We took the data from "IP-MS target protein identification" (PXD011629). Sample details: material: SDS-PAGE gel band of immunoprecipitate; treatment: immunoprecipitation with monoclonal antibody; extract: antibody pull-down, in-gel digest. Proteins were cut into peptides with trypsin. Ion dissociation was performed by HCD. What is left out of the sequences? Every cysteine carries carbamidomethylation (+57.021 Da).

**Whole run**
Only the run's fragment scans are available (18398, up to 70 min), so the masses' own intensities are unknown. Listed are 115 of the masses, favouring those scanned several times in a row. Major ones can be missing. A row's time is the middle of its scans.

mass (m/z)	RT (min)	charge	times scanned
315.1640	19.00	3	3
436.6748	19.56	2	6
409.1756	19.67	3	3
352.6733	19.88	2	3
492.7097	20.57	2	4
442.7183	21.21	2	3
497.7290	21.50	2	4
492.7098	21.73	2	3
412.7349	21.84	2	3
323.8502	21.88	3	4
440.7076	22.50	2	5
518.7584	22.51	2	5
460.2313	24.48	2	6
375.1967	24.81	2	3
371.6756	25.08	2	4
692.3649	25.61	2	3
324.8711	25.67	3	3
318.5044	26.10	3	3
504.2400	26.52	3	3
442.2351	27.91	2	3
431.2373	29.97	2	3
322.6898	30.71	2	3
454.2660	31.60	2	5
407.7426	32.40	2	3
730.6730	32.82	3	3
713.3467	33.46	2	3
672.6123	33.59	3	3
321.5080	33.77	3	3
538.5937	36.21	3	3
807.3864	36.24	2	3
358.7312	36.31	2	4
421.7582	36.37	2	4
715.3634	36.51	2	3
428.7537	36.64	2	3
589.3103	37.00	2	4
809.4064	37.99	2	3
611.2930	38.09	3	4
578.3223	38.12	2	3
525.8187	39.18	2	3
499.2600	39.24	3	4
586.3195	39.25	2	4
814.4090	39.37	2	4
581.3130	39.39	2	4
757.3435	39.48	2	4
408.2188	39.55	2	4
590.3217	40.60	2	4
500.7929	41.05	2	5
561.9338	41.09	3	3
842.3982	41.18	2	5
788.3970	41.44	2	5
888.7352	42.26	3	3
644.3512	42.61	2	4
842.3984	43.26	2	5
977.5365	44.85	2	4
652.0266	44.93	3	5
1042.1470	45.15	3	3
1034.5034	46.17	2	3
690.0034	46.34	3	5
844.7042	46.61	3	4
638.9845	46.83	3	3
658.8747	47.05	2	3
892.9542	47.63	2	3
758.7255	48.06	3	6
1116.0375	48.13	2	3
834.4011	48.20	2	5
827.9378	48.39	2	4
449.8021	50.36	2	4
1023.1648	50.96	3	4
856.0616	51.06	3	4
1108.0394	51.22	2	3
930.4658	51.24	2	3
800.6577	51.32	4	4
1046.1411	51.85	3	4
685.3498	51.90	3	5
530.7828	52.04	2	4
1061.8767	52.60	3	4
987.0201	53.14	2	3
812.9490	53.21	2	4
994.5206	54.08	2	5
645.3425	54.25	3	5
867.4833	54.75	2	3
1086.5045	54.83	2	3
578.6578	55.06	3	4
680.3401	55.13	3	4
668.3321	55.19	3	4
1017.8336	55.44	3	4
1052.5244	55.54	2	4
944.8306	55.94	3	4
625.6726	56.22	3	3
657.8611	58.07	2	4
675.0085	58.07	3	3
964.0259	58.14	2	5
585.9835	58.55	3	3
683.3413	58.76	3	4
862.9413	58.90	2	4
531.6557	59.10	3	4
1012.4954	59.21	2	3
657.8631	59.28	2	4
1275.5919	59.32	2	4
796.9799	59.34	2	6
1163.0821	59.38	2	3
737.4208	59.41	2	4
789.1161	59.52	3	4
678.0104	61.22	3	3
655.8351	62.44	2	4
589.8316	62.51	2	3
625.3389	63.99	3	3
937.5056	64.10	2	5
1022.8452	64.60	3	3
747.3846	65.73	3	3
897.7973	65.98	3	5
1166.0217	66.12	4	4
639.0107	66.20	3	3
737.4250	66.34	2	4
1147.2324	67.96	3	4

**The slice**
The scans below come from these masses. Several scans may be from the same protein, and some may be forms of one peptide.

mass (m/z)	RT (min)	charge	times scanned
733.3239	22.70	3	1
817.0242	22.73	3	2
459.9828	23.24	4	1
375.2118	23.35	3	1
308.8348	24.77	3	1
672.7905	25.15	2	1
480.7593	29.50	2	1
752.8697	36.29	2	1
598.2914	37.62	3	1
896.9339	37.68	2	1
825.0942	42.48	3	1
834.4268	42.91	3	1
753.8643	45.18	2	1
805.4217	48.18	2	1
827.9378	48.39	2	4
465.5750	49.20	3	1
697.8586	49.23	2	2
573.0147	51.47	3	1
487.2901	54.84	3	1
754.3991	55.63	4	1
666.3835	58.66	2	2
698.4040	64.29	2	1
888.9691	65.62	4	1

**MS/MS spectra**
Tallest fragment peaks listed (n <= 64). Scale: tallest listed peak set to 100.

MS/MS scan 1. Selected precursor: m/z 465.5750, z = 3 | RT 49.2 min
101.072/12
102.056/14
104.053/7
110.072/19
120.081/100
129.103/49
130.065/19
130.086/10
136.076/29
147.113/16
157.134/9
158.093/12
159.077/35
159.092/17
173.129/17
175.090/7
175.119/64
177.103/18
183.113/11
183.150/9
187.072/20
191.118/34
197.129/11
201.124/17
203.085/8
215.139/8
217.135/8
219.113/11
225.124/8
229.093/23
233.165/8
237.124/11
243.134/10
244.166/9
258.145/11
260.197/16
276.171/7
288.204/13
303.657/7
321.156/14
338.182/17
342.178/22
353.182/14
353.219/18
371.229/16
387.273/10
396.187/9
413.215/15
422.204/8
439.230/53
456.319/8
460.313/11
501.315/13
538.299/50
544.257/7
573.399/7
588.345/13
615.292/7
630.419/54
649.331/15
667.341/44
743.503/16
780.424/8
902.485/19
Peak labels:
imm E	102.06
imm M	104.05
imm Y	136.08
y1-NH3	158.09
y1	175.12
b2	229.09
y2-NH3	321.16
y2	338.18
b3	342.18
b4-NH3	396.19
b4	413.22
y3-NH3	422.20
y3	439.23
y4	538.30
b5	544.26
b6	615.29
y5-H2O	649.33
y5	667.34
y6	780.42
Call: NNIAMALEVTYR
Confidence: 99%
Source protein: ATP synthase peripheral stalk subunit b, mitochondrial (ATP5PB, P24539, Homo sapiens)

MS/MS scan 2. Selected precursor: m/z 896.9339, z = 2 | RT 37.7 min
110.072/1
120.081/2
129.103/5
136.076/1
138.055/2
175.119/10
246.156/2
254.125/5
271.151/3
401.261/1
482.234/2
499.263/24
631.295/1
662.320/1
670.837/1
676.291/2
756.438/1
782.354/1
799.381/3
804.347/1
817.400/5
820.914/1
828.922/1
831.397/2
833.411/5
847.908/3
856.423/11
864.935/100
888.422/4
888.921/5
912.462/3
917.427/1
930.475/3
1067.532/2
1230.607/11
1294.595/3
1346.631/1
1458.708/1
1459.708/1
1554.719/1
Peak labels:
imm H	110.07
imm Y	136.08
y1	175.12
b2-NH3	254.13
b2	271.15
b4-NH3	482.23
b4	499.26
y5-CH4SO	631.30
b5	662.32
b11^2	670.84
b6-NH3	782.35
b6	799.38
y7-CH4SO	817.40
y13-NH3^2	831.40
parent-CH4SO^2	864.94
parent-NH3^2	888.42
parent-NH3^2 13C	888.92
b7	912.46
y8-CH4SO	930.48
y9-CH4SO	1067.53
y10-CH4SO	1230.61
y10	1294.60
y12-CH4SO	1458.71
y12-CH4SO 13C	1459.71
Call: NRLDYHISVQNM[Oxidation]MR
Confidence: 55%
Also possible: NRLDYHISVQNMM[Oxidation]R (45%)
Positional isomers that this scan does not fully resolve.
Source protein: ATP synthase peripheral stalk subunit b, mitochondrial (ATP5PB, P24539, Homo sapiens)

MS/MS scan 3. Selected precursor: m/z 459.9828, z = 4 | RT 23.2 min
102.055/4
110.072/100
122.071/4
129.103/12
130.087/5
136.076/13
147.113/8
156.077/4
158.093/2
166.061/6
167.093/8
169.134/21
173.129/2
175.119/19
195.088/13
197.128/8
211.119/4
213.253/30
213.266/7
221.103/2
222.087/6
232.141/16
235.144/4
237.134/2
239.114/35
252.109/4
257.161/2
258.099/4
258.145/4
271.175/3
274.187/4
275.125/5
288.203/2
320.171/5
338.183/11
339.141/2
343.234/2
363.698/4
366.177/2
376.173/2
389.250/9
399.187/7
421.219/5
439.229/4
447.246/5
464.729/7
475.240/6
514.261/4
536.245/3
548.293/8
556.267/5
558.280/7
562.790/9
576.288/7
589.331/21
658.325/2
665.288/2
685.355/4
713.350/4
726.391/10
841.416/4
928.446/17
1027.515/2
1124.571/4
Peak labels:
imm E	102.06
y1-NH3	158.09
y1	175.12
y10^2	464.73
y11^2	514.26
y12^2	562.79
a8	685.36
b8	713.35
y10	928.45
y11	1027.52
y12	1124.57
Call: [Acetyl]-GTVGGGELPVAAPAAADADR
Confidence: 40%
Source protein: Amino-acid permease BAT1 (LOC100279939, A0A804N7P7, Zea mays), if the peptide is right

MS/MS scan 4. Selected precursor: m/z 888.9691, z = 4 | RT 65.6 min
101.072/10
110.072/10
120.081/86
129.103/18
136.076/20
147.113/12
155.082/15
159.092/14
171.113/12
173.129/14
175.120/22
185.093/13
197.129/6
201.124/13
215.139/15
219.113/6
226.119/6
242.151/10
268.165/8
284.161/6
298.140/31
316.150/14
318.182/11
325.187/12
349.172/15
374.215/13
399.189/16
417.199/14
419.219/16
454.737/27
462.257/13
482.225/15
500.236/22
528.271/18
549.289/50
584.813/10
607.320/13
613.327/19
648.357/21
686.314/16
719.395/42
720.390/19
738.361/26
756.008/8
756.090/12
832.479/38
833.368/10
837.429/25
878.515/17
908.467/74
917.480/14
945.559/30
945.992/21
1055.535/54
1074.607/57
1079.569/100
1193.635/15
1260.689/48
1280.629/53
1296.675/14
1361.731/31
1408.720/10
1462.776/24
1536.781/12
Peak labels:
imm Q	101.07
imm H	110.07
imm F	120.08
imm Y	136.08
internal PG	155.08
internal VA	171.11
internal SL-CO	173.13
y1	175.12
internal PS	185.09
internal VP	197.13
internal SL	201.12
internal AF	219.11
internal LQ	242.15
internal AVP	268.17
internal VAF	318.18
internal GAVP	325.19
y3	374.22
b7^2	419.22
b8^2	454.74
b9^2	528.27
b10^2	584.81
b5	607.32
b11^2	613.33
b6	738.36
b7	837.43
b8	908.47
y15^2	917.48
y16^2	945.99
b9	1055.54
y19^2	1079.57
y10	1280.63
b12	1296.68
y11	1408.72
y12	1536.78
Call: HIVEQMVAFIGAVPGIGPSLQKPFQEYLEAQR
Confidence: 99%
Source protein: Vacuole membrane protein 1 (VMP1, Q96GC9, Homo sapiens)

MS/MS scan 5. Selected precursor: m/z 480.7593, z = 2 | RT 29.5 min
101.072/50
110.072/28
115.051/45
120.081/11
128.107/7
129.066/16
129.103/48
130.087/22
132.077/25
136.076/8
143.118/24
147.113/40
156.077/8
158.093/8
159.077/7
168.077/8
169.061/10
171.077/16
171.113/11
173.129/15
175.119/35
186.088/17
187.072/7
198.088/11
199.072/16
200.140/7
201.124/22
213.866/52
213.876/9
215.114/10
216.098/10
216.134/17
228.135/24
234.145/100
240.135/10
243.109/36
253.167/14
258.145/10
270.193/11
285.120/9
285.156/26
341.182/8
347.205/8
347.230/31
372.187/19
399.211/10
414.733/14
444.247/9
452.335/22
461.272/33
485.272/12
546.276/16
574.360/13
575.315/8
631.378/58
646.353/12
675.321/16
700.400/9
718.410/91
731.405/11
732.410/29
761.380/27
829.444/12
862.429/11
Peak labels:
imm Q	101.07
b2	115.05
y1-H2O	129.10
y1-NH3	130.09
internal GL-CO	143.12
y1	147.11
internal GQ-CO	158.09
internal GL	171.11
internal LS-CO	173.13
internal GQ	186.09
internal QS-H2O	198.09
internal LN-CO	200.14
internal LS	201.12
a3	215.11
internal QS	216.10
y2-H2O	216.13
internal LN	228.14
y2	234.15
internal SGL-H2O	240.14
b3	243.11
internal SGL	258.15
internal GLN	285.16
y3	347.23
internal SGLN	372.19
y8-H2O^2	414.73
y4-NH3	444.25
y4	461.27
y5	574.36
y6	631.38
y7-H2O	700.40
y7	718.41
y8-NH3	829.44
Call: GGQSGLNLSK
Confidence: 99%
Source protein: Lymphoid-specific helicase (HELLS, Q9NRZ9, Homo sapiens)

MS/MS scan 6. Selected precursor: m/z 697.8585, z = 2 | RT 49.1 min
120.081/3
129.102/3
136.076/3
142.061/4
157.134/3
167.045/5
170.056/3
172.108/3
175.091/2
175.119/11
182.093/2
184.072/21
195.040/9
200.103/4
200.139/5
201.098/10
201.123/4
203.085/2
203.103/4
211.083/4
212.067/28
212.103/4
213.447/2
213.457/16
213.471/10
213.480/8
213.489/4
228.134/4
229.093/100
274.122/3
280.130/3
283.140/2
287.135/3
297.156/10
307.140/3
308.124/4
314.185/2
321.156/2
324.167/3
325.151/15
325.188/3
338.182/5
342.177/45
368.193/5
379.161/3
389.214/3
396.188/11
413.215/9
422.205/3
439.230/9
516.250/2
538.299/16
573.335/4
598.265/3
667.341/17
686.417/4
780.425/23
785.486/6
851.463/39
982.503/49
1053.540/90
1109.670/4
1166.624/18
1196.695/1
The same neutral mass as scan 1, in a different charge state and at about the same time. Recurring here: scan 1's b3, b4, y1, y2, y3, y4, y5 and y6.
Peak labels:
imm Y	136.08
internal AM-CO	175.09
y1	175.12
internal NI-CO	200.14
a2	201.10
internal VT	201.12
internal AM	203.09
b2-H2O	211.08
b2-NH3	212.07
internal NI	228.13
b2	229.09
internal AMA	274.12
a3	314.19
y2-NH3	321.16
b3-H2O	324.17
b3-NH3	325.15
y2	338.18
b3	342.18
b4-NH3	396.19
b4	413.22
y3-NH3	422.21
y3	439.23
y4	538.30
b6-NH3	598.27
y5	667.34
y6	780.43
y7	851.46
y8	982.50
y9	1053.54
y10	1166.62
Call: NNIAMALEVTYR
Confidence: 99%
Source protein: ATP synthase peripheral stalk subunit b, mitochondrial (ATP5PB, P24539, Homo sapiens)
Likely co-fragmented peptide: QASPNIVIALAGNK (2+), giving b2 200.10, b3 287.14, y4 389.21, y6 573.34, y7 686.42, y8 785.49, y11 1109.67, y12 1196.70

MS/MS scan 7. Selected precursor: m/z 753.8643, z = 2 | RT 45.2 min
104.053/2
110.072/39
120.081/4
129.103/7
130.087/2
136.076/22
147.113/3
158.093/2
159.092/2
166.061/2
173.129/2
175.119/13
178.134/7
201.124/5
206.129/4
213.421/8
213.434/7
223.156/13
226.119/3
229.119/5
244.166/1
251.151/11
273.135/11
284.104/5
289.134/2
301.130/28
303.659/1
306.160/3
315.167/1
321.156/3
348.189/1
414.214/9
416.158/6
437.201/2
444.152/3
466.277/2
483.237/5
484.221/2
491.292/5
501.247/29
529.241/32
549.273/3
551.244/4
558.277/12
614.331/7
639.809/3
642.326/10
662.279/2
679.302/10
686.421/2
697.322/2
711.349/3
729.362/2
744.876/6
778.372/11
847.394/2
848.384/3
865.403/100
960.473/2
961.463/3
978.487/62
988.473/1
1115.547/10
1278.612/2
Peak labels:
imm M	104.05
imm H	110.07
imm Y	136.08
y1-NH3	158.09
y1	175.12
a2	201.12
internal HI-CO	223.16
b2	229.12
internal HI	251.15
internal YH-CO	273.14
y2-NH3	289.13
internal YH	301.13
y2	306.16
internal SVQ	315.17
internal YHI	414.21
internal DYH	416.16
y3	437.20
a4	501.25
b4	529.24
y9-H2O^2	549.27
y4	551.24
y9^2	558.28
a5	614.33
y10^2	639.81
b5	642.33
y5-NH3	662.28
y5	679.30
y11^2	697.32
b6-H2O	711.35
b6	729.36
y6	778.37
y7-H2O	847.39
y7-NH3	848.38
y7	865.40
y8-H2O	960.47
y8-NH3	961.46
y8	978.49
y9	1115.55
y10	1278.61
Call: LDYHISVQNMMR
Confidence: 99%
Source protein: ATP synthase peripheral stalk subunit b, mitochondrial (ATP5PB, P24539, Homo sapiens)

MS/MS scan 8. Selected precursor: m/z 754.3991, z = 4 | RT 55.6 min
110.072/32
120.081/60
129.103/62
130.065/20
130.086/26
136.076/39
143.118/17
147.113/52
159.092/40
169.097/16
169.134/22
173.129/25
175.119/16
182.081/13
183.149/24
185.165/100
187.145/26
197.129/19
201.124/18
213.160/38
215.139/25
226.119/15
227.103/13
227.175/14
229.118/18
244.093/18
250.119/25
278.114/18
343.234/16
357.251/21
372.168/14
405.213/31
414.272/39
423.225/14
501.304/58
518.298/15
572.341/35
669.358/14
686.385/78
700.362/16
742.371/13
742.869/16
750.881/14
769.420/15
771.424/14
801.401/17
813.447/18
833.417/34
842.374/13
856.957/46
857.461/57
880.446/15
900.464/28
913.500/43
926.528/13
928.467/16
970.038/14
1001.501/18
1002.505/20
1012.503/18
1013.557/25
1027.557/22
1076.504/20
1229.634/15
Peak labels:
y1-H2O	129.10
y1-NH3	130.09
y1	147.11
internal IS-CO	173.13
a2	185.17
internal IS	201.12
b2	213.16
internal LL	227.18
internal DL	229.12
internal DQ	244.09
y3	357.25
y4	414.27
y5	501.30
y6	572.34
y7-NH3	669.36
y7	686.39
y8-CH4SO	769.42
b7	771.42
y8	833.42
b15^2	856.96
b15^2 13C	857.46
b8	900.46
b16^2	913.50
b17^2	970.04
y10-CH4SO	1012.50
b9	1013.56
b18^2	1027.56
y10	1076.50
Call: VISDKDLELLLDRSDLIDQM[Oxidation]NASGPIK
Confidence: 99%
Source protein: Lymphoid-specific helicase (HELLS, Q9NRZ9, Homo sapiens)

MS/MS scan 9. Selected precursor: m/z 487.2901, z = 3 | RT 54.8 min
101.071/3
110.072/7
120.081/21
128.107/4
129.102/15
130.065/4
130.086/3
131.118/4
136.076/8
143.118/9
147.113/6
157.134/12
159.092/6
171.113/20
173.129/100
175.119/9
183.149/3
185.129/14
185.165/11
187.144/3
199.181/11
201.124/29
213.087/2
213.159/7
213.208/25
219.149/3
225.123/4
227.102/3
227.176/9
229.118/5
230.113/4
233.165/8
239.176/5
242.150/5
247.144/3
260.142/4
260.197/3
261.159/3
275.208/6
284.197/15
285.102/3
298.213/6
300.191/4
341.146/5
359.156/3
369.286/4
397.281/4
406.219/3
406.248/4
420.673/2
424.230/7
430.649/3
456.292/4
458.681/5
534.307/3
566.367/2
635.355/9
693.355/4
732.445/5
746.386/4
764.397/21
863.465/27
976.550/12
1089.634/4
Peak labels:
imm Q	101.07
y1-H2O	129.10
y1-NH3	130.09
internal VA-CO	143.12
y1	147.11
internal AL-CO	157.13
internal VA	171.11
a2	173.13
internal AL	185.13
internal LV-CO	185.17
internal LL-CO	199.18
b2	201.12
internal LV	213.16
internal LL	227.18
internal VE	229.12
internal TQ	230.11
internal MK	260.14
y2	275.21
internal LVA	284.20
internal ALL	298.21
b3	300.19
internal ETQ-H2O	341.15
internal ETQ	359.16
internal LVAL	397.28
y3	406.25
y4	534.31
y5	635.36
y6-H2O	746.39
y6	764.40
y7	863.47
y8	976.55
y9	1089.63
Call: SLVALLVETQMKK
Confidence: 99%
Source protein: SWI/SNF complex subunit SMARCC1 (SMARCC1, Q92922, Homo sapiens) (or a close relative)

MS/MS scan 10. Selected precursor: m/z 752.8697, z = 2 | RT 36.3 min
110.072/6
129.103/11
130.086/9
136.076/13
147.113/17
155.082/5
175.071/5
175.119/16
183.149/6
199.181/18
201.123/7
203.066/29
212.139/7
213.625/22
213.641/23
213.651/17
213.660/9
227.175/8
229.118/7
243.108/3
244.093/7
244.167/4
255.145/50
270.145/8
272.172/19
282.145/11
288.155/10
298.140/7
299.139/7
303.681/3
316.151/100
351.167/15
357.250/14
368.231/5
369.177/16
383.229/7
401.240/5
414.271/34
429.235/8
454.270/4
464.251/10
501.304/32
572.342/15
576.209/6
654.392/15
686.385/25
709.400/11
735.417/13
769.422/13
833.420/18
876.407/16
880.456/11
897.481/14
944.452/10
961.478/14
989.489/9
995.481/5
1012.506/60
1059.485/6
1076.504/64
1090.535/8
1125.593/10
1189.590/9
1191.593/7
Relative to scan 8, the neutral mass is about 1509.84 Da lighter. The peaks in common include that scan's y1, y3, y4, y5, y6, y7, y8 and y10.
Peak labels:
y1-H2O	129.10
y1-NH3	130.09
y1	147.11
internal GP	155.08
a2	175.07
internal LI-CO	199.18
internal DL-CO	201.12
b2	203.07
internal LI	227.18
internal DL	229.12
internal DQ	244.09
a3	288.16
b3-H2O	298.14
b3	316.15
y3	357.25
a4	401.24
y4	414.27
b4	429.24
y5	501.30
y6	572.34
y7	686.39
y8-CH4SO	769.42
y8	833.42
y9-CH4SO	897.48
y9-NH3	944.45
y9	961.48
y10-CH4SO	1012.51
y10-NH3	1059.49
y10	1076.50
y11-CH4SO	1125.59
y11	1189.59
Call: SDLIDQM[Oxidation]NASGPIK
Confidence: 99%
Source protein: Lymphoid-specific helicase (HELLS, Q9NRZ9, Homo sapiens)
Likely co-fragmented peptide: TDPTTLTDEEINR (2+), giving y1 175.12, y7 876.41, y8 989.49, y9 1090.54, y10 1191.59

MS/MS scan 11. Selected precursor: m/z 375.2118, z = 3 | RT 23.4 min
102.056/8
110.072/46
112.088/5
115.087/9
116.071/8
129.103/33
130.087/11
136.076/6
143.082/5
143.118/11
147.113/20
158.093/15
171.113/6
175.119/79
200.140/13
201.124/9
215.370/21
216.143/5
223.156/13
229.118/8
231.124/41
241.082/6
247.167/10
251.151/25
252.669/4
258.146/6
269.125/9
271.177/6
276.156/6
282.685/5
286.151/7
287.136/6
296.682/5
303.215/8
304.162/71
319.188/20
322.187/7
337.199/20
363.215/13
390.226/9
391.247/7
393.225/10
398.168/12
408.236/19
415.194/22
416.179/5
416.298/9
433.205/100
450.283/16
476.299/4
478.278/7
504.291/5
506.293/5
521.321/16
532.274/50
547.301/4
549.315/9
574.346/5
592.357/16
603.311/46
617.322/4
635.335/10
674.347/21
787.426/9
Peak labels:
imm E	102.06
imm H	110.07
imm R-NH3	112.09
internal AA-CO	115.09
internal AA	143.08
internal AV-CO	143.12
y1-NH3	158.09
internal AV	171.11
y1	175.12
b2	200.14
internal VE-CO	201.12
internal HL-CO	223.16
internal VE	229.12
internal HL	251.15
y2-H2O	286.15
y2-NH3	287.14
b6^2	296.68
y2	304.16
b3-H2O	319.19
internal HLA	322.19
b3	337.20
internal HLAA	393.23
y3-H2O	415.19
y3-NH3	416.18
y3	433.21
b4	450.28
b5-NH3	504.29
b5	521.32
y4	532.27
b6-H2O	574.35
b6	592.36
y5	603.31
y6	674.35
y7	787.43
Call: AKHLAAVEER
Confidence: 99%
Source protein: SWI/SNF complex subunit SMARCC1 (SMARCC1, Q92922, Homo sapiens) (or a close relative)

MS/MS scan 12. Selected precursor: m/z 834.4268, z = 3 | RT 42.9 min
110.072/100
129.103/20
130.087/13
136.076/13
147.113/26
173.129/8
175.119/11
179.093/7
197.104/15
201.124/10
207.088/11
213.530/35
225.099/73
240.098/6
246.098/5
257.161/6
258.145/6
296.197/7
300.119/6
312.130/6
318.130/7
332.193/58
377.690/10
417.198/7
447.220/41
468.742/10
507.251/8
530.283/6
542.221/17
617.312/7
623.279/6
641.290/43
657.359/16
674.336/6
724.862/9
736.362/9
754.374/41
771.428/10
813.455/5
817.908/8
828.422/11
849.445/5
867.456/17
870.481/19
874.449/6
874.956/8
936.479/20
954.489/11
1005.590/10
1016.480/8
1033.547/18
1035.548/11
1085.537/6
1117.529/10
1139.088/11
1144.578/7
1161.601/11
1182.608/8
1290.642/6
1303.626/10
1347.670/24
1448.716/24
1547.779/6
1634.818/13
Peak labels:
imm H	110.07
y1-H2O	129.10
y1-NH3	130.09
imm Y	136.08
y1	147.11
internal LS-CO	173.13
a2	197.10
internal LS	201.12
b2-H2O	207.09
b2	225.10
y2-H2O	257.16
y2-NH3	258.15
internal STE-H2O	300.12
b3	312.13
internal STE	318.13
y3	332.19
b7^2	377.69
internal STEV	417.20
y4	447.22
b9-H2O^2	468.74
b5	542.22
b6-H2O	623.28
b6	641.29
y6	657.36
y12^2	674.34
y13^2	724.86
b7-H2O	736.36
b7	754.37
y7	813.46
y15^2	817.91
parent-H2O^3	828.42
b8-H2O	849.45
b8	867.46
y8	870.48
y16^2	874.45
y16^2 13C	874.96
b9-H2O	936.48
b9	954.49
y9	1033.55
b10-H2O	1035.55
b20^2	1085.54
y21^2	1139.09
y10-NH3	1144.58
y10	1161.60
y22^2	1182.61
y11	1290.64
y12	1347.67
y13	1448.72
y14	1547.78
y15	1634.82
Call: HSSTEVLLSVTGEQYGRPIS[Formyl]GQK
Confidence: 90%
Source protein: Stromal cell-derived factor 2 (SDF2, Q99470, Homo sapiens)

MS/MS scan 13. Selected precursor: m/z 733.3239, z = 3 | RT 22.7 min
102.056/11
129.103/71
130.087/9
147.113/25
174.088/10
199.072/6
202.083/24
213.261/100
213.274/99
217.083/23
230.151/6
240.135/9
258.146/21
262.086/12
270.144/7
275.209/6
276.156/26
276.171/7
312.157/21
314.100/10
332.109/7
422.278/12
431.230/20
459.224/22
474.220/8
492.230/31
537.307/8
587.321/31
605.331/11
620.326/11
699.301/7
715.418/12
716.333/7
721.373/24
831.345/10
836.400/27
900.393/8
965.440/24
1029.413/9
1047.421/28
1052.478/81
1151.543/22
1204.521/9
Peak labels:
imm E	102.06
y1-H2O	129.10
y1-NH3	130.09
y1	147.11
a2	174.09
internal SE-H2O	199.07
b2	202.08
internal SE	217.08
internal TK	230.15
y2-H2O	258.15
y2	276.16
b3-NH3	314.10
internal DSE	332.11
b4	459.22
y4-H2O	474.22
y4	492.23
y5	620.33
b6-NH3	699.30
y6	721.37
b7	831.35
y7	836.40
y8	965.44
b9-H2O	1029.41
b9	1047.42
y9	1052.48
y10	1151.54
Call: NSEKEQDSEVSEDTKSEEK
Confidence: 99%
Source protein: SWI/SNF complex subunit SMARCC1 (SMARCC1, Q92922, Homo sapiens)

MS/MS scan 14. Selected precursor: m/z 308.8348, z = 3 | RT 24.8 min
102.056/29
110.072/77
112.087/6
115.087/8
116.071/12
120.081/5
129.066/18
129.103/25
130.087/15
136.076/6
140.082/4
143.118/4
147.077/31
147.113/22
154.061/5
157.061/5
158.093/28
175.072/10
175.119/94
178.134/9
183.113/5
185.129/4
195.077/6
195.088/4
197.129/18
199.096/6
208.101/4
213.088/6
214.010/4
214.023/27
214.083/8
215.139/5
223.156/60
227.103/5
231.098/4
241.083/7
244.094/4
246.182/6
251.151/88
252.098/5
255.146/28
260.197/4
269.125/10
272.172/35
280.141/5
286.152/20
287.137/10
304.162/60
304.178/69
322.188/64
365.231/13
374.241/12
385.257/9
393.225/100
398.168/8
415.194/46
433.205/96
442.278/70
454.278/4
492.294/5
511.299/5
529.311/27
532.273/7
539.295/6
Against scan 11, this peptide measures about 199.13 Da lighter. The peaks in common include scan 11's y1, y2, y3 and y4. Moved by the same mass: that scan's b4 to 251.15 (b2 here), b5 to 322.19 (b3 here), b6 to 393.23 (b4 here).
Peak labels:
imm E	102.06
imm H	110.07
imm R-NH3	112.09
y1-NH3	158.09
y1	175.12
internal LA	185.13
y3-H2O^2	208.10
a2	223.16
b2	251.15
y2-H2O	286.15
y2-NH3	287.14
y2	304.16
b3-H2O	304.18
b3	322.19
a4	365.23
b4	393.23
y3-H2O	415.19
y3	433.21
b5	492.29
y4	532.27
Call: HLAAVEER
Confidence: 99%
Source protein: SWI/SNF complex subunit SMARCC1 (SMARCC1, Q92922, Homo sapiens) (or a close relative)

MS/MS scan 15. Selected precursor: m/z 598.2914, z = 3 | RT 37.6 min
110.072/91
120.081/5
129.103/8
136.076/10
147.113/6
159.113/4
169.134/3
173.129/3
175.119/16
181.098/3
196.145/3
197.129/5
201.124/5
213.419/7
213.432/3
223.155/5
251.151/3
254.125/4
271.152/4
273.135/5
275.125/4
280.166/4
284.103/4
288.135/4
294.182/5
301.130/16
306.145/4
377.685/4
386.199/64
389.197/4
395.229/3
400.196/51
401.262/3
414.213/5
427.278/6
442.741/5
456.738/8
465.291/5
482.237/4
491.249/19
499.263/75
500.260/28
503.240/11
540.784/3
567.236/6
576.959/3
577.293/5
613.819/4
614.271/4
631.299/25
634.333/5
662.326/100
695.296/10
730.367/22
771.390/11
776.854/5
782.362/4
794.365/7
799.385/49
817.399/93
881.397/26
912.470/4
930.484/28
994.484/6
Peak labels:
imm H	110.07
imm Y	136.08
internal IS-CO	173.13
y1	175.12
internal IS	201.12
internal HI-CO	223.16
internal HI	251.15
b2-NH3	254.13
b2	271.15
internal YH-CO	273.14
internal YH	301.13
y3-CH4SO	389.20
b6^2	400.20
internal YHI	414.21
b7^2	456.74
b4-NH3	482.24
b8-H2O^2	491.25
b4	499.26
b8^2	500.26
y4-CH4SO	503.24
b9-H2O^2	540.78
y4	567.24
parent-CH4SO^3	576.96
parent-CH4SO^3 13C	577.29
b10^2	613.82
y5-CH4SO	631.30
a5	634.33
b5	662.33
y5	695.30
y6-CH4SO	730.37
a6	771.39
b6-NH3	782.36
y6	794.37
b6	799.39
y7-CH4SO	817.40
y7	881.40
b7	912.47
y8-CH4SO	930.48
y8	994.48
Call: NRLDYHISVQNM[Oxidation]MR
Confidence: 55%
Also possible: NRLDYHISVQNMM[Oxidation]R (40%)
Positional isomers that this scan does not fully resolve.
Source protein: ATP synthase peripheral stalk subunit b, mitochondrial (ATP5PB, P24539, Homo sapiens)

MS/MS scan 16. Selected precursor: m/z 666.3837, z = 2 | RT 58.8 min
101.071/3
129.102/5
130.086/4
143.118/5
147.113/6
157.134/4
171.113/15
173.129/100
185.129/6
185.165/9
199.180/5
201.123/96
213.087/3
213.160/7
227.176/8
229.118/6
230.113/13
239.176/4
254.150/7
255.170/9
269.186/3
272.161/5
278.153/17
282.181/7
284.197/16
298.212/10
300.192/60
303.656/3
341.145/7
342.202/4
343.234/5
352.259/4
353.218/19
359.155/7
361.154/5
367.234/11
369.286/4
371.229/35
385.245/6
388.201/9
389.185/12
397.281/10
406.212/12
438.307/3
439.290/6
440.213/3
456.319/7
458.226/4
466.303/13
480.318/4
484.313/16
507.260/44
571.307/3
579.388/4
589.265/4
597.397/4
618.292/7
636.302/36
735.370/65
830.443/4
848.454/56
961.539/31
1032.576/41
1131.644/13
Relative to scan 9, the neutral mass is about 128.10 Da lighter. The peaks in common include that scan's b2, b3 and y1. Shifted by that mass: that scan's y3 to 278.15 (y2 here), y4 to 406.21 (y3 here), y5 to 507.26 (y4 here), y6 to 636.30 (y5 here), y7 to 735.37 (y6 here).
Peak labels:
imm Q	101.07
y1-H2O	129.10
y1-NH3	130.09
internal VA-CO	143.12
y1	147.11
internal AL-CO	157.13
internal VA	171.11
a2	173.13
internal AL	185.13
internal LV-CO	185.17
internal LL-CO	199.18
b2	201.12
internal LV	213.16
internal LL	227.18
internal VE	229.12
internal TQ	230.11
y2	278.15
b3-H2O	282.18
internal LVA	284.20
internal ALL	298.21
b3	300.19
internal ETQ-H2O	341.15
internal LVE	342.20
a4	343.23
b4-H2O	353.22
internal ETQ	359.16
internal TQM	361.15
b4	371.23
y3-H2O	388.20
y3-NH3	389.19
internal LVAL	397.28
y3	406.21
a5	456.32
internal VETQ	458.23
b5-H2O	466.30
b5	484.31
y4	507.26
b6-H2O	579.39
b6	597.40
y5-H2O	618.29
y5	636.30
y6	735.37
y7-H2O	830.44
y7	848.45
y8	961.54
y9	1032.58
y10	1131.64
Call: SLVALLVETQMK
Confidence: 99%
Source protein: SWI/SNF complex subunit SMARCC1 (SMARCC1, Q92922, Homo sapiens) (or a close relative)

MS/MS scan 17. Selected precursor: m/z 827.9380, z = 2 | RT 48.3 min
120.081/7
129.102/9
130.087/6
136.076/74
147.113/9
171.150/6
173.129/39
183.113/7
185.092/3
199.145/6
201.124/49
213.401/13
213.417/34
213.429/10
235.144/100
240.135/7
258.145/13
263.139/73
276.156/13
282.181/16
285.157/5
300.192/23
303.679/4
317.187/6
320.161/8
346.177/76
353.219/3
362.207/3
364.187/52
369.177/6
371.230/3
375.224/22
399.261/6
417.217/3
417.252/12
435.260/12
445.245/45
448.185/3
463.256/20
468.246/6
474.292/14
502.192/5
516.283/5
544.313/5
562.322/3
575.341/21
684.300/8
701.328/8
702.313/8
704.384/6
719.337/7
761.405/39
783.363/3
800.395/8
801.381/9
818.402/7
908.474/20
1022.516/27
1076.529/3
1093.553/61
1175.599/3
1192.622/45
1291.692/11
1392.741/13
Peak labels:
imm F	120.08
y1-H2O	129.10
y1-NH3	130.09
y1	147.11
y2-H2O	258.15
y2	276.16
y3	375.22
y4	474.29
y6	704.38
y7	761.41
y8	908.47
Call: FVTVQATFGTQ[Deamidated]VVEK
Confidence: 85%
Source protein: Complement C3 (C3, P01024, Homo sapiens)

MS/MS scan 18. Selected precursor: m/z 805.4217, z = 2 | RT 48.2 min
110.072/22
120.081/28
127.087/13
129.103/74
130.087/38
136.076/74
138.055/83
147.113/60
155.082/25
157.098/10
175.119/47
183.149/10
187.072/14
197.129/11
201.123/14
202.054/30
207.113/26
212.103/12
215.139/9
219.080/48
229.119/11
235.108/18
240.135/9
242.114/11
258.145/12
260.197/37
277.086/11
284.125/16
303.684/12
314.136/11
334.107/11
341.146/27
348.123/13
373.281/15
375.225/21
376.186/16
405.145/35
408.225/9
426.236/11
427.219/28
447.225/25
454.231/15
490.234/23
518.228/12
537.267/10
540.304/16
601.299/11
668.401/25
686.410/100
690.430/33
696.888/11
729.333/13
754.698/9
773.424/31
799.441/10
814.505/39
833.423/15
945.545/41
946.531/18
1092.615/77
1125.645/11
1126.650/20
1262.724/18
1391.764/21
Peak labels:
imm F	120.08
y1-H2O	129.10
y1-NH3	130.09
y1	147.11
b2-CH4SO	155.08
b2	219.08
y2	260.20
b3-CH4SO	284.13
internal PSE	314.14
internal M[Oxidation]EG	334.11
b4-CH4SO	341.15
b3	348.12
y3	373.28
b4	405.15
internal PSEL	427.22
internal EGIF	447.23
b5-CH4SO	454.23
a5	490.23
b5	518.23
internal PSELL	540.30
b6-CH4SO	601.30
y6-H2O	668.40
y6	686.41
parent-CH4SO^2	773.42
y7	814.51
y8	945.55
y9	1092.62
y11	1262.72
y12	1391.76
Call: AM[Oxidation]EGIFMKPSELLK
Confidence: 99%
Source protein: Stromal cell-derived factor 2 (SDF2, Q99470, Homo sapiens)

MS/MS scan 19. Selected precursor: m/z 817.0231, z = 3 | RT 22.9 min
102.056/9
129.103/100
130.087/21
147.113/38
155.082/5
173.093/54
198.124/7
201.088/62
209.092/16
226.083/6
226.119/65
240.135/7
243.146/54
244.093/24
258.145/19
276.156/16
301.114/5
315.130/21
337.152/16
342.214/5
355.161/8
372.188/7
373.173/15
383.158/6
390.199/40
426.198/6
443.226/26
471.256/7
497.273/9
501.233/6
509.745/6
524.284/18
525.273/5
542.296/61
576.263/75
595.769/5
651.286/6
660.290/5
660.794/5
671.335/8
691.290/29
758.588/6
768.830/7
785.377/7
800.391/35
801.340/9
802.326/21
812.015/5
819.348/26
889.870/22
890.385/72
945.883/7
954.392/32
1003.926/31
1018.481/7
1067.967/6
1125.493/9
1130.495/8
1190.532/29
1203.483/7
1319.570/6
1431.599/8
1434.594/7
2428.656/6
Peak labels:
imm E	102.06
y1-H2O	129.10
y1-NH3	130.09
y1	147.11
a2	173.09
b2	201.09
internal EN-H2O	226.08
internal NK	243.15
internal EN	244.09
y2-H2O	258.15
y2	276.16
internal QDG	301.11
b3	315.13
internal NKV	342.21
y3-H2O	372.19
y3-NH3	373.17
y3	390.20
b4-NH3	426.20
b4	443.23
internal ENKV	471.26
y4-H2O	501.23
y9^2	509.75
b5-H2O	524.28
b5-NH3	525.27
b5	542.30
y5	576.26
y11^2	595.77
y12-H2O^2	651.29
y12^2	660.29
y12^2 13C	660.79
b6	671.34
y6	691.29
b7	785.38
y7-H2O	801.34
y7-NH3	802.33
y7	819.35
y16^2	889.87
y8	890.39
y17-NH3^2	945.88
y17^2	954.39
y18^2	1003.93
y9	1018.48
y19^2	1067.97
b10	1130.50
y11	1190.53
y12	1319.57
b13	1431.60
y13	1434.59
Call: AENKVENETDEGDKAQDGENEK
Confidence: 99%
Source protein: SWI/SNF complex subunit SMARCC1 (SMARCC1, Q92922, Homo sapiens)

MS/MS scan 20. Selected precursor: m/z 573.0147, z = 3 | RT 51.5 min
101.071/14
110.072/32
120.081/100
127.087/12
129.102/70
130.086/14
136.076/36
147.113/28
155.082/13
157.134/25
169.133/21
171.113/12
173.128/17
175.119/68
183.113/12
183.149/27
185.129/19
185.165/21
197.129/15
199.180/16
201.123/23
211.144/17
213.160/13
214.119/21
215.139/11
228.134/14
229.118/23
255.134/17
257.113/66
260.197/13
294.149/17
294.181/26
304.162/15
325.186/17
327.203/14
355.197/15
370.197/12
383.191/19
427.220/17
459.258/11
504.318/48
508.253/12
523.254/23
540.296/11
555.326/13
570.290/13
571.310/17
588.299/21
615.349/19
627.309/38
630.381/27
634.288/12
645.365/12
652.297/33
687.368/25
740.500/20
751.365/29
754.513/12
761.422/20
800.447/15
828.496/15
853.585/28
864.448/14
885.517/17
Peak labels:
imm Q	101.07
y1-H2O	129.10
y1-NH3	130.09
y1	147.11
y2	294.15
y4-CH4SO	459.26
y4	523.25
y5-CH4SO	588.30
y5-H2O	634.29
y5	652.30
y6-CH4SO	687.37
b7	740.50
y6	751.37
y7-CH4SO	800.45
b8	853.59
y7	864.45
Call: KIKSLVALLVETQM[Oxidation]K
Confidence: 99%
Source protein: SWI/SNF complex subunit SMARCC1 (SMARCC1, Q92922, Homo sapiens) (or a close relative)
Likely co-fragmented peptide: IAKEEIFGPVQPLFK (3+), giving b2 185.13, y2 294.18, y4 504.32, b5 571.31, y7 828.50, y8 885.52

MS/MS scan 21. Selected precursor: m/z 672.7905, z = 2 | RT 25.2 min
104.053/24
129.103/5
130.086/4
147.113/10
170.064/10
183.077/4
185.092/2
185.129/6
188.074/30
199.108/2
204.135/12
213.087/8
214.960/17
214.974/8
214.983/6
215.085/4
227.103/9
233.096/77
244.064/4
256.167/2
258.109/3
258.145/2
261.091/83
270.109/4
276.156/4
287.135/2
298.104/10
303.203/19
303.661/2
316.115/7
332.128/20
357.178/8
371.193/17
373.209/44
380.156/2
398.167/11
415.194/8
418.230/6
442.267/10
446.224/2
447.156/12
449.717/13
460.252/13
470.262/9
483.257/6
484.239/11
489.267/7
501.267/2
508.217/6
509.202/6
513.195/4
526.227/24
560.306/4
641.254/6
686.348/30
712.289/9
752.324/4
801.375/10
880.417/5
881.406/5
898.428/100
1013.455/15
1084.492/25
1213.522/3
Peak labels:
imm M	104.05
y1-H2O	129.10
y1-NH3	130.09
y1	147.11
internal DP-CO	185.09
internal PE-CO	199.11
internal DP	213.09
internal PE	227.10
a2	233.10
y2-H2O	258.15
b2	261.09
internal PDG	270.11
y2	276.16
internal EAD-H2O	298.10
internal EAD	316.12
b3	332.13
y3	373.21
internal PDGQ	398.17
b4	447.16
y8^2	449.72
y4-H2O	483.26
y4-NH3	484.24
y4	501.27
internal PDGQQ	526.23
y6	686.35
y7	801.38
y8-H2O	880.42
y8-NH3	881.41
y8	898.43
y9	1013.46
y10	1084.49
Call: MEADPDGQQPEK
Confidence: 99%
Source protein: SWI/SNF complex subunit SMARCC1 (SMARCC1, Q92922, Homo sapiens)

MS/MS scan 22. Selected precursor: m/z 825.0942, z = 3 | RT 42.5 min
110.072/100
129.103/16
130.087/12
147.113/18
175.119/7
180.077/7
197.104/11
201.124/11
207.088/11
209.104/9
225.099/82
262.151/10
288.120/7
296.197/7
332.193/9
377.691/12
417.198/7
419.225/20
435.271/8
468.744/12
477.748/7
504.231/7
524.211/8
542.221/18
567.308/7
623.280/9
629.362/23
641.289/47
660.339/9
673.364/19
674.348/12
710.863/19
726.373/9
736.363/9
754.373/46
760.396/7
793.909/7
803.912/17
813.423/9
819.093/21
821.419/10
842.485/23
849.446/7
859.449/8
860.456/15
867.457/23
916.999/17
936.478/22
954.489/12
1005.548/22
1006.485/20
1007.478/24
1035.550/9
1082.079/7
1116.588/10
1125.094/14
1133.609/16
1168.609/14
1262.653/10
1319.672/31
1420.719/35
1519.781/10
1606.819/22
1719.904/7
Against scan 12, the neutral mass is about 28.00 Da lighter. Shared peaks include scan 12's b5, b6, b7, b7^2, b8, b9, y1 and y3. Shifted by that mass: that scan's y4 to 419.23, y6 to 629.36, y8 to 842.49, y9 to 1005.55, y10 to 1133.61.
Peak labels:
imm H	110.07
y1-H2O	129.10
y1-NH3	130.09
y1	147.11
a2	197.10
internal LS	201.12
b2-H2O	207.09
b2	225.10
internal TGE	288.12
y3	332.19
b7^2	377.69
internal STEV	417.20
y4	419.23
b9-H2O^2	468.74
b9^2	477.75
b5-H2O	524.21
b5	542.22
y10^2	567.31
b6-H2O	623.28
y6	629.36
b6	641.29
y12^2	660.34
y13^2	710.86
b7-H2O	736.36
b7	754.37
y14^2	760.40
y15^2	803.91
parent-H2O^3	819.09
y8	842.49
b8-H2O	849.45
y16^2	860.46
b8	867.46
y17^2	917.00
b9-H2O	936.48
b9	954.49
y9	1005.55
b10-H2O	1035.55
y10-NH3	1116.59
y21^2	1125.09
y10	1133.61
y22^2	1168.61
y11	1262.65
y12	1319.67
y13	1420.72
y14	1519.78
y15	1606.82
y16	1719.90
Call: HSSTEVLLSVTGEQYGRPISGQK
Confidence: 99%
Source protein: Stromal cell-derived factor 2 (SDF2, Q99470, Homo sapiens)

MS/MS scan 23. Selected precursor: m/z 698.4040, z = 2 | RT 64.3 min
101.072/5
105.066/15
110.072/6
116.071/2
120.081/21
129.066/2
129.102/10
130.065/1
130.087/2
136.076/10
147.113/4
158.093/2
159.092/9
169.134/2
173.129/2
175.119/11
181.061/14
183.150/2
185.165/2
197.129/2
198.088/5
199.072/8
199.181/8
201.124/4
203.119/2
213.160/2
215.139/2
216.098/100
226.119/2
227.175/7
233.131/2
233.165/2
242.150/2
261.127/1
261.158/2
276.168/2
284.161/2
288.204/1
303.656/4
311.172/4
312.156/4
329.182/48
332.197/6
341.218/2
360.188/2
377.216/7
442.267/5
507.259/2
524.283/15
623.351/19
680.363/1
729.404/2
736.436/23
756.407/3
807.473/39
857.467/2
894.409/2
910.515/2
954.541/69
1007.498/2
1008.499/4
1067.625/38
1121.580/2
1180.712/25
Peak labels:
imm Q	101.07
imm F	120.08
y1-NH3	158.09
y1	175.12
internal LV-CO	185.17
b2-H2O	198.09
b2-NH3	199.07
internal LL-CO	199.18
internal LV	213.16
b2	216.10
internal LL	227.18
internal LF-CO	233.17
internal QL	242.15
internal LF	261.16
y2	276.17
b3-H2O	311.17
b3-NH3	312.16
b3	329.18
internal LFA	332.20
y3-NH3	360.19
y3	377.22
b4	442.27
y4-NH3	507.26
y4	524.28
y5	623.35
y6	736.44
y7	807.47
y8	954.54
y9	1067.63
y10	1180.71
Call: SQLLFALVFTTR
Confidence: 75%
Also possible: SQILFALVFTTR (25%)
I/L variants: identical fragment masses.
Source protein: ER lumen protein-retaining receptor 2 (KDELR2, P33947, Homo sapiens) (or a close relative)

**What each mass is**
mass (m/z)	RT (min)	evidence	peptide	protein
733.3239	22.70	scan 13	NSEKEQDSEVSEDTKSEEK	SMARCC1
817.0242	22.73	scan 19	AENKVENETDEGDKAQDGENEK	SMARCC1
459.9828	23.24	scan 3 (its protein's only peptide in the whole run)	[Acetyl]-GTVGGGELPVAAPAAADADR (only a guess)	Amino-acid permease BAT1 (A0A804N7P7), if the peptide is right (rests on one peptide)
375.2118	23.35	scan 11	AKHLAAVEER	SMARCC1 (or a close relative)
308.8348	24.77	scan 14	HLAAVEER	SMARCC1 (or a close relative)
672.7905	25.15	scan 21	MEADPDGQQPEK	SMARCC1
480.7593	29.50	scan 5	GGQSGLNLSK	HELLS
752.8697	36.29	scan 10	SDLIDQM[Oxidation]NASGPIK	HELLS
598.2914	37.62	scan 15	NRLDYHISVQNM[Oxidation]MR (site uncertain)	ATP5PB
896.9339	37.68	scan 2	NRLDYHISVQNM[Oxidation]MR (site uncertain)	ATP5PB
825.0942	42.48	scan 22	HSSTEVLLSVTGEQYGRPISGQK	SDF2
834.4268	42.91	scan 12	HSSTEVLLSVTGEQYGRPIS[Formyl]GQK	SDF2
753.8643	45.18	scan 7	LDYHISVQNMMR	ATP5PB
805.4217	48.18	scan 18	AM[Oxidation]EGIFMKPSELLK	SDF2
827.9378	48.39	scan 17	FVTVQATFGTQ[Deamidated]VVEK	C3
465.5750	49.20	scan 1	NNIAMALEVTYR	ATP5PB
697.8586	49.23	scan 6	NNIAMALEVTYR	ATP5PB
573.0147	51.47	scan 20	KIKSLVALLVETQM[Oxidation]K	SMARCC1 (or a close relative)
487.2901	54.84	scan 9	SLVALLVETQMKK	SMARCC1 (or a close relative)
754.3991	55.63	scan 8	VISDKDLELLLDRSDLIDQM[Oxidation]NASGPIK	HELLS
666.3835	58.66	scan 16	SLVALLVETQMK	SMARCC1 (or a close relative)
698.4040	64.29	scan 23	SQLLFALVFTTR (I or L uncertain)	KDELR2 (or a close relative)
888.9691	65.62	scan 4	HIVEQMVAFIGAVPGIGPSLQKPFQEYLEAQR	VMP1

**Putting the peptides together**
- Scans 1, 2, 6, 7 and 15: 3 peptides of ATP synthase peripheral stalk subunit b, mitochondrial (ATP5PB, P24539, Homo sapiens). These scans cover residues 172-183 and 195-208 of its 256 residues.
- Scans 5, 8 and 10: 3 peptides of Lymphoid-specific helicase (HELLS, Q9NRZ9, Homo sapiens). These scans cover residues 754-763 and 791-817 of its 838 residues.
- Scans 9, 11, 13, 14, 16, 19, 20 and 21: 8 peptides of SWI/SNF complex subunit SMARCC1 (SMARCC1, Q92922, Homo sapiens). These scans cover residues 781-833 and 881-906 of its 1105 residues. 5 of the peptides could also come from a close relative.
- Scans 12, 18 and 22: 2 peptides of Stromal cell-derived factor 2 (SDF2, Q99470, Homo sapiens). These scans cover residues 152-174 and 190-203 of its 211 residues.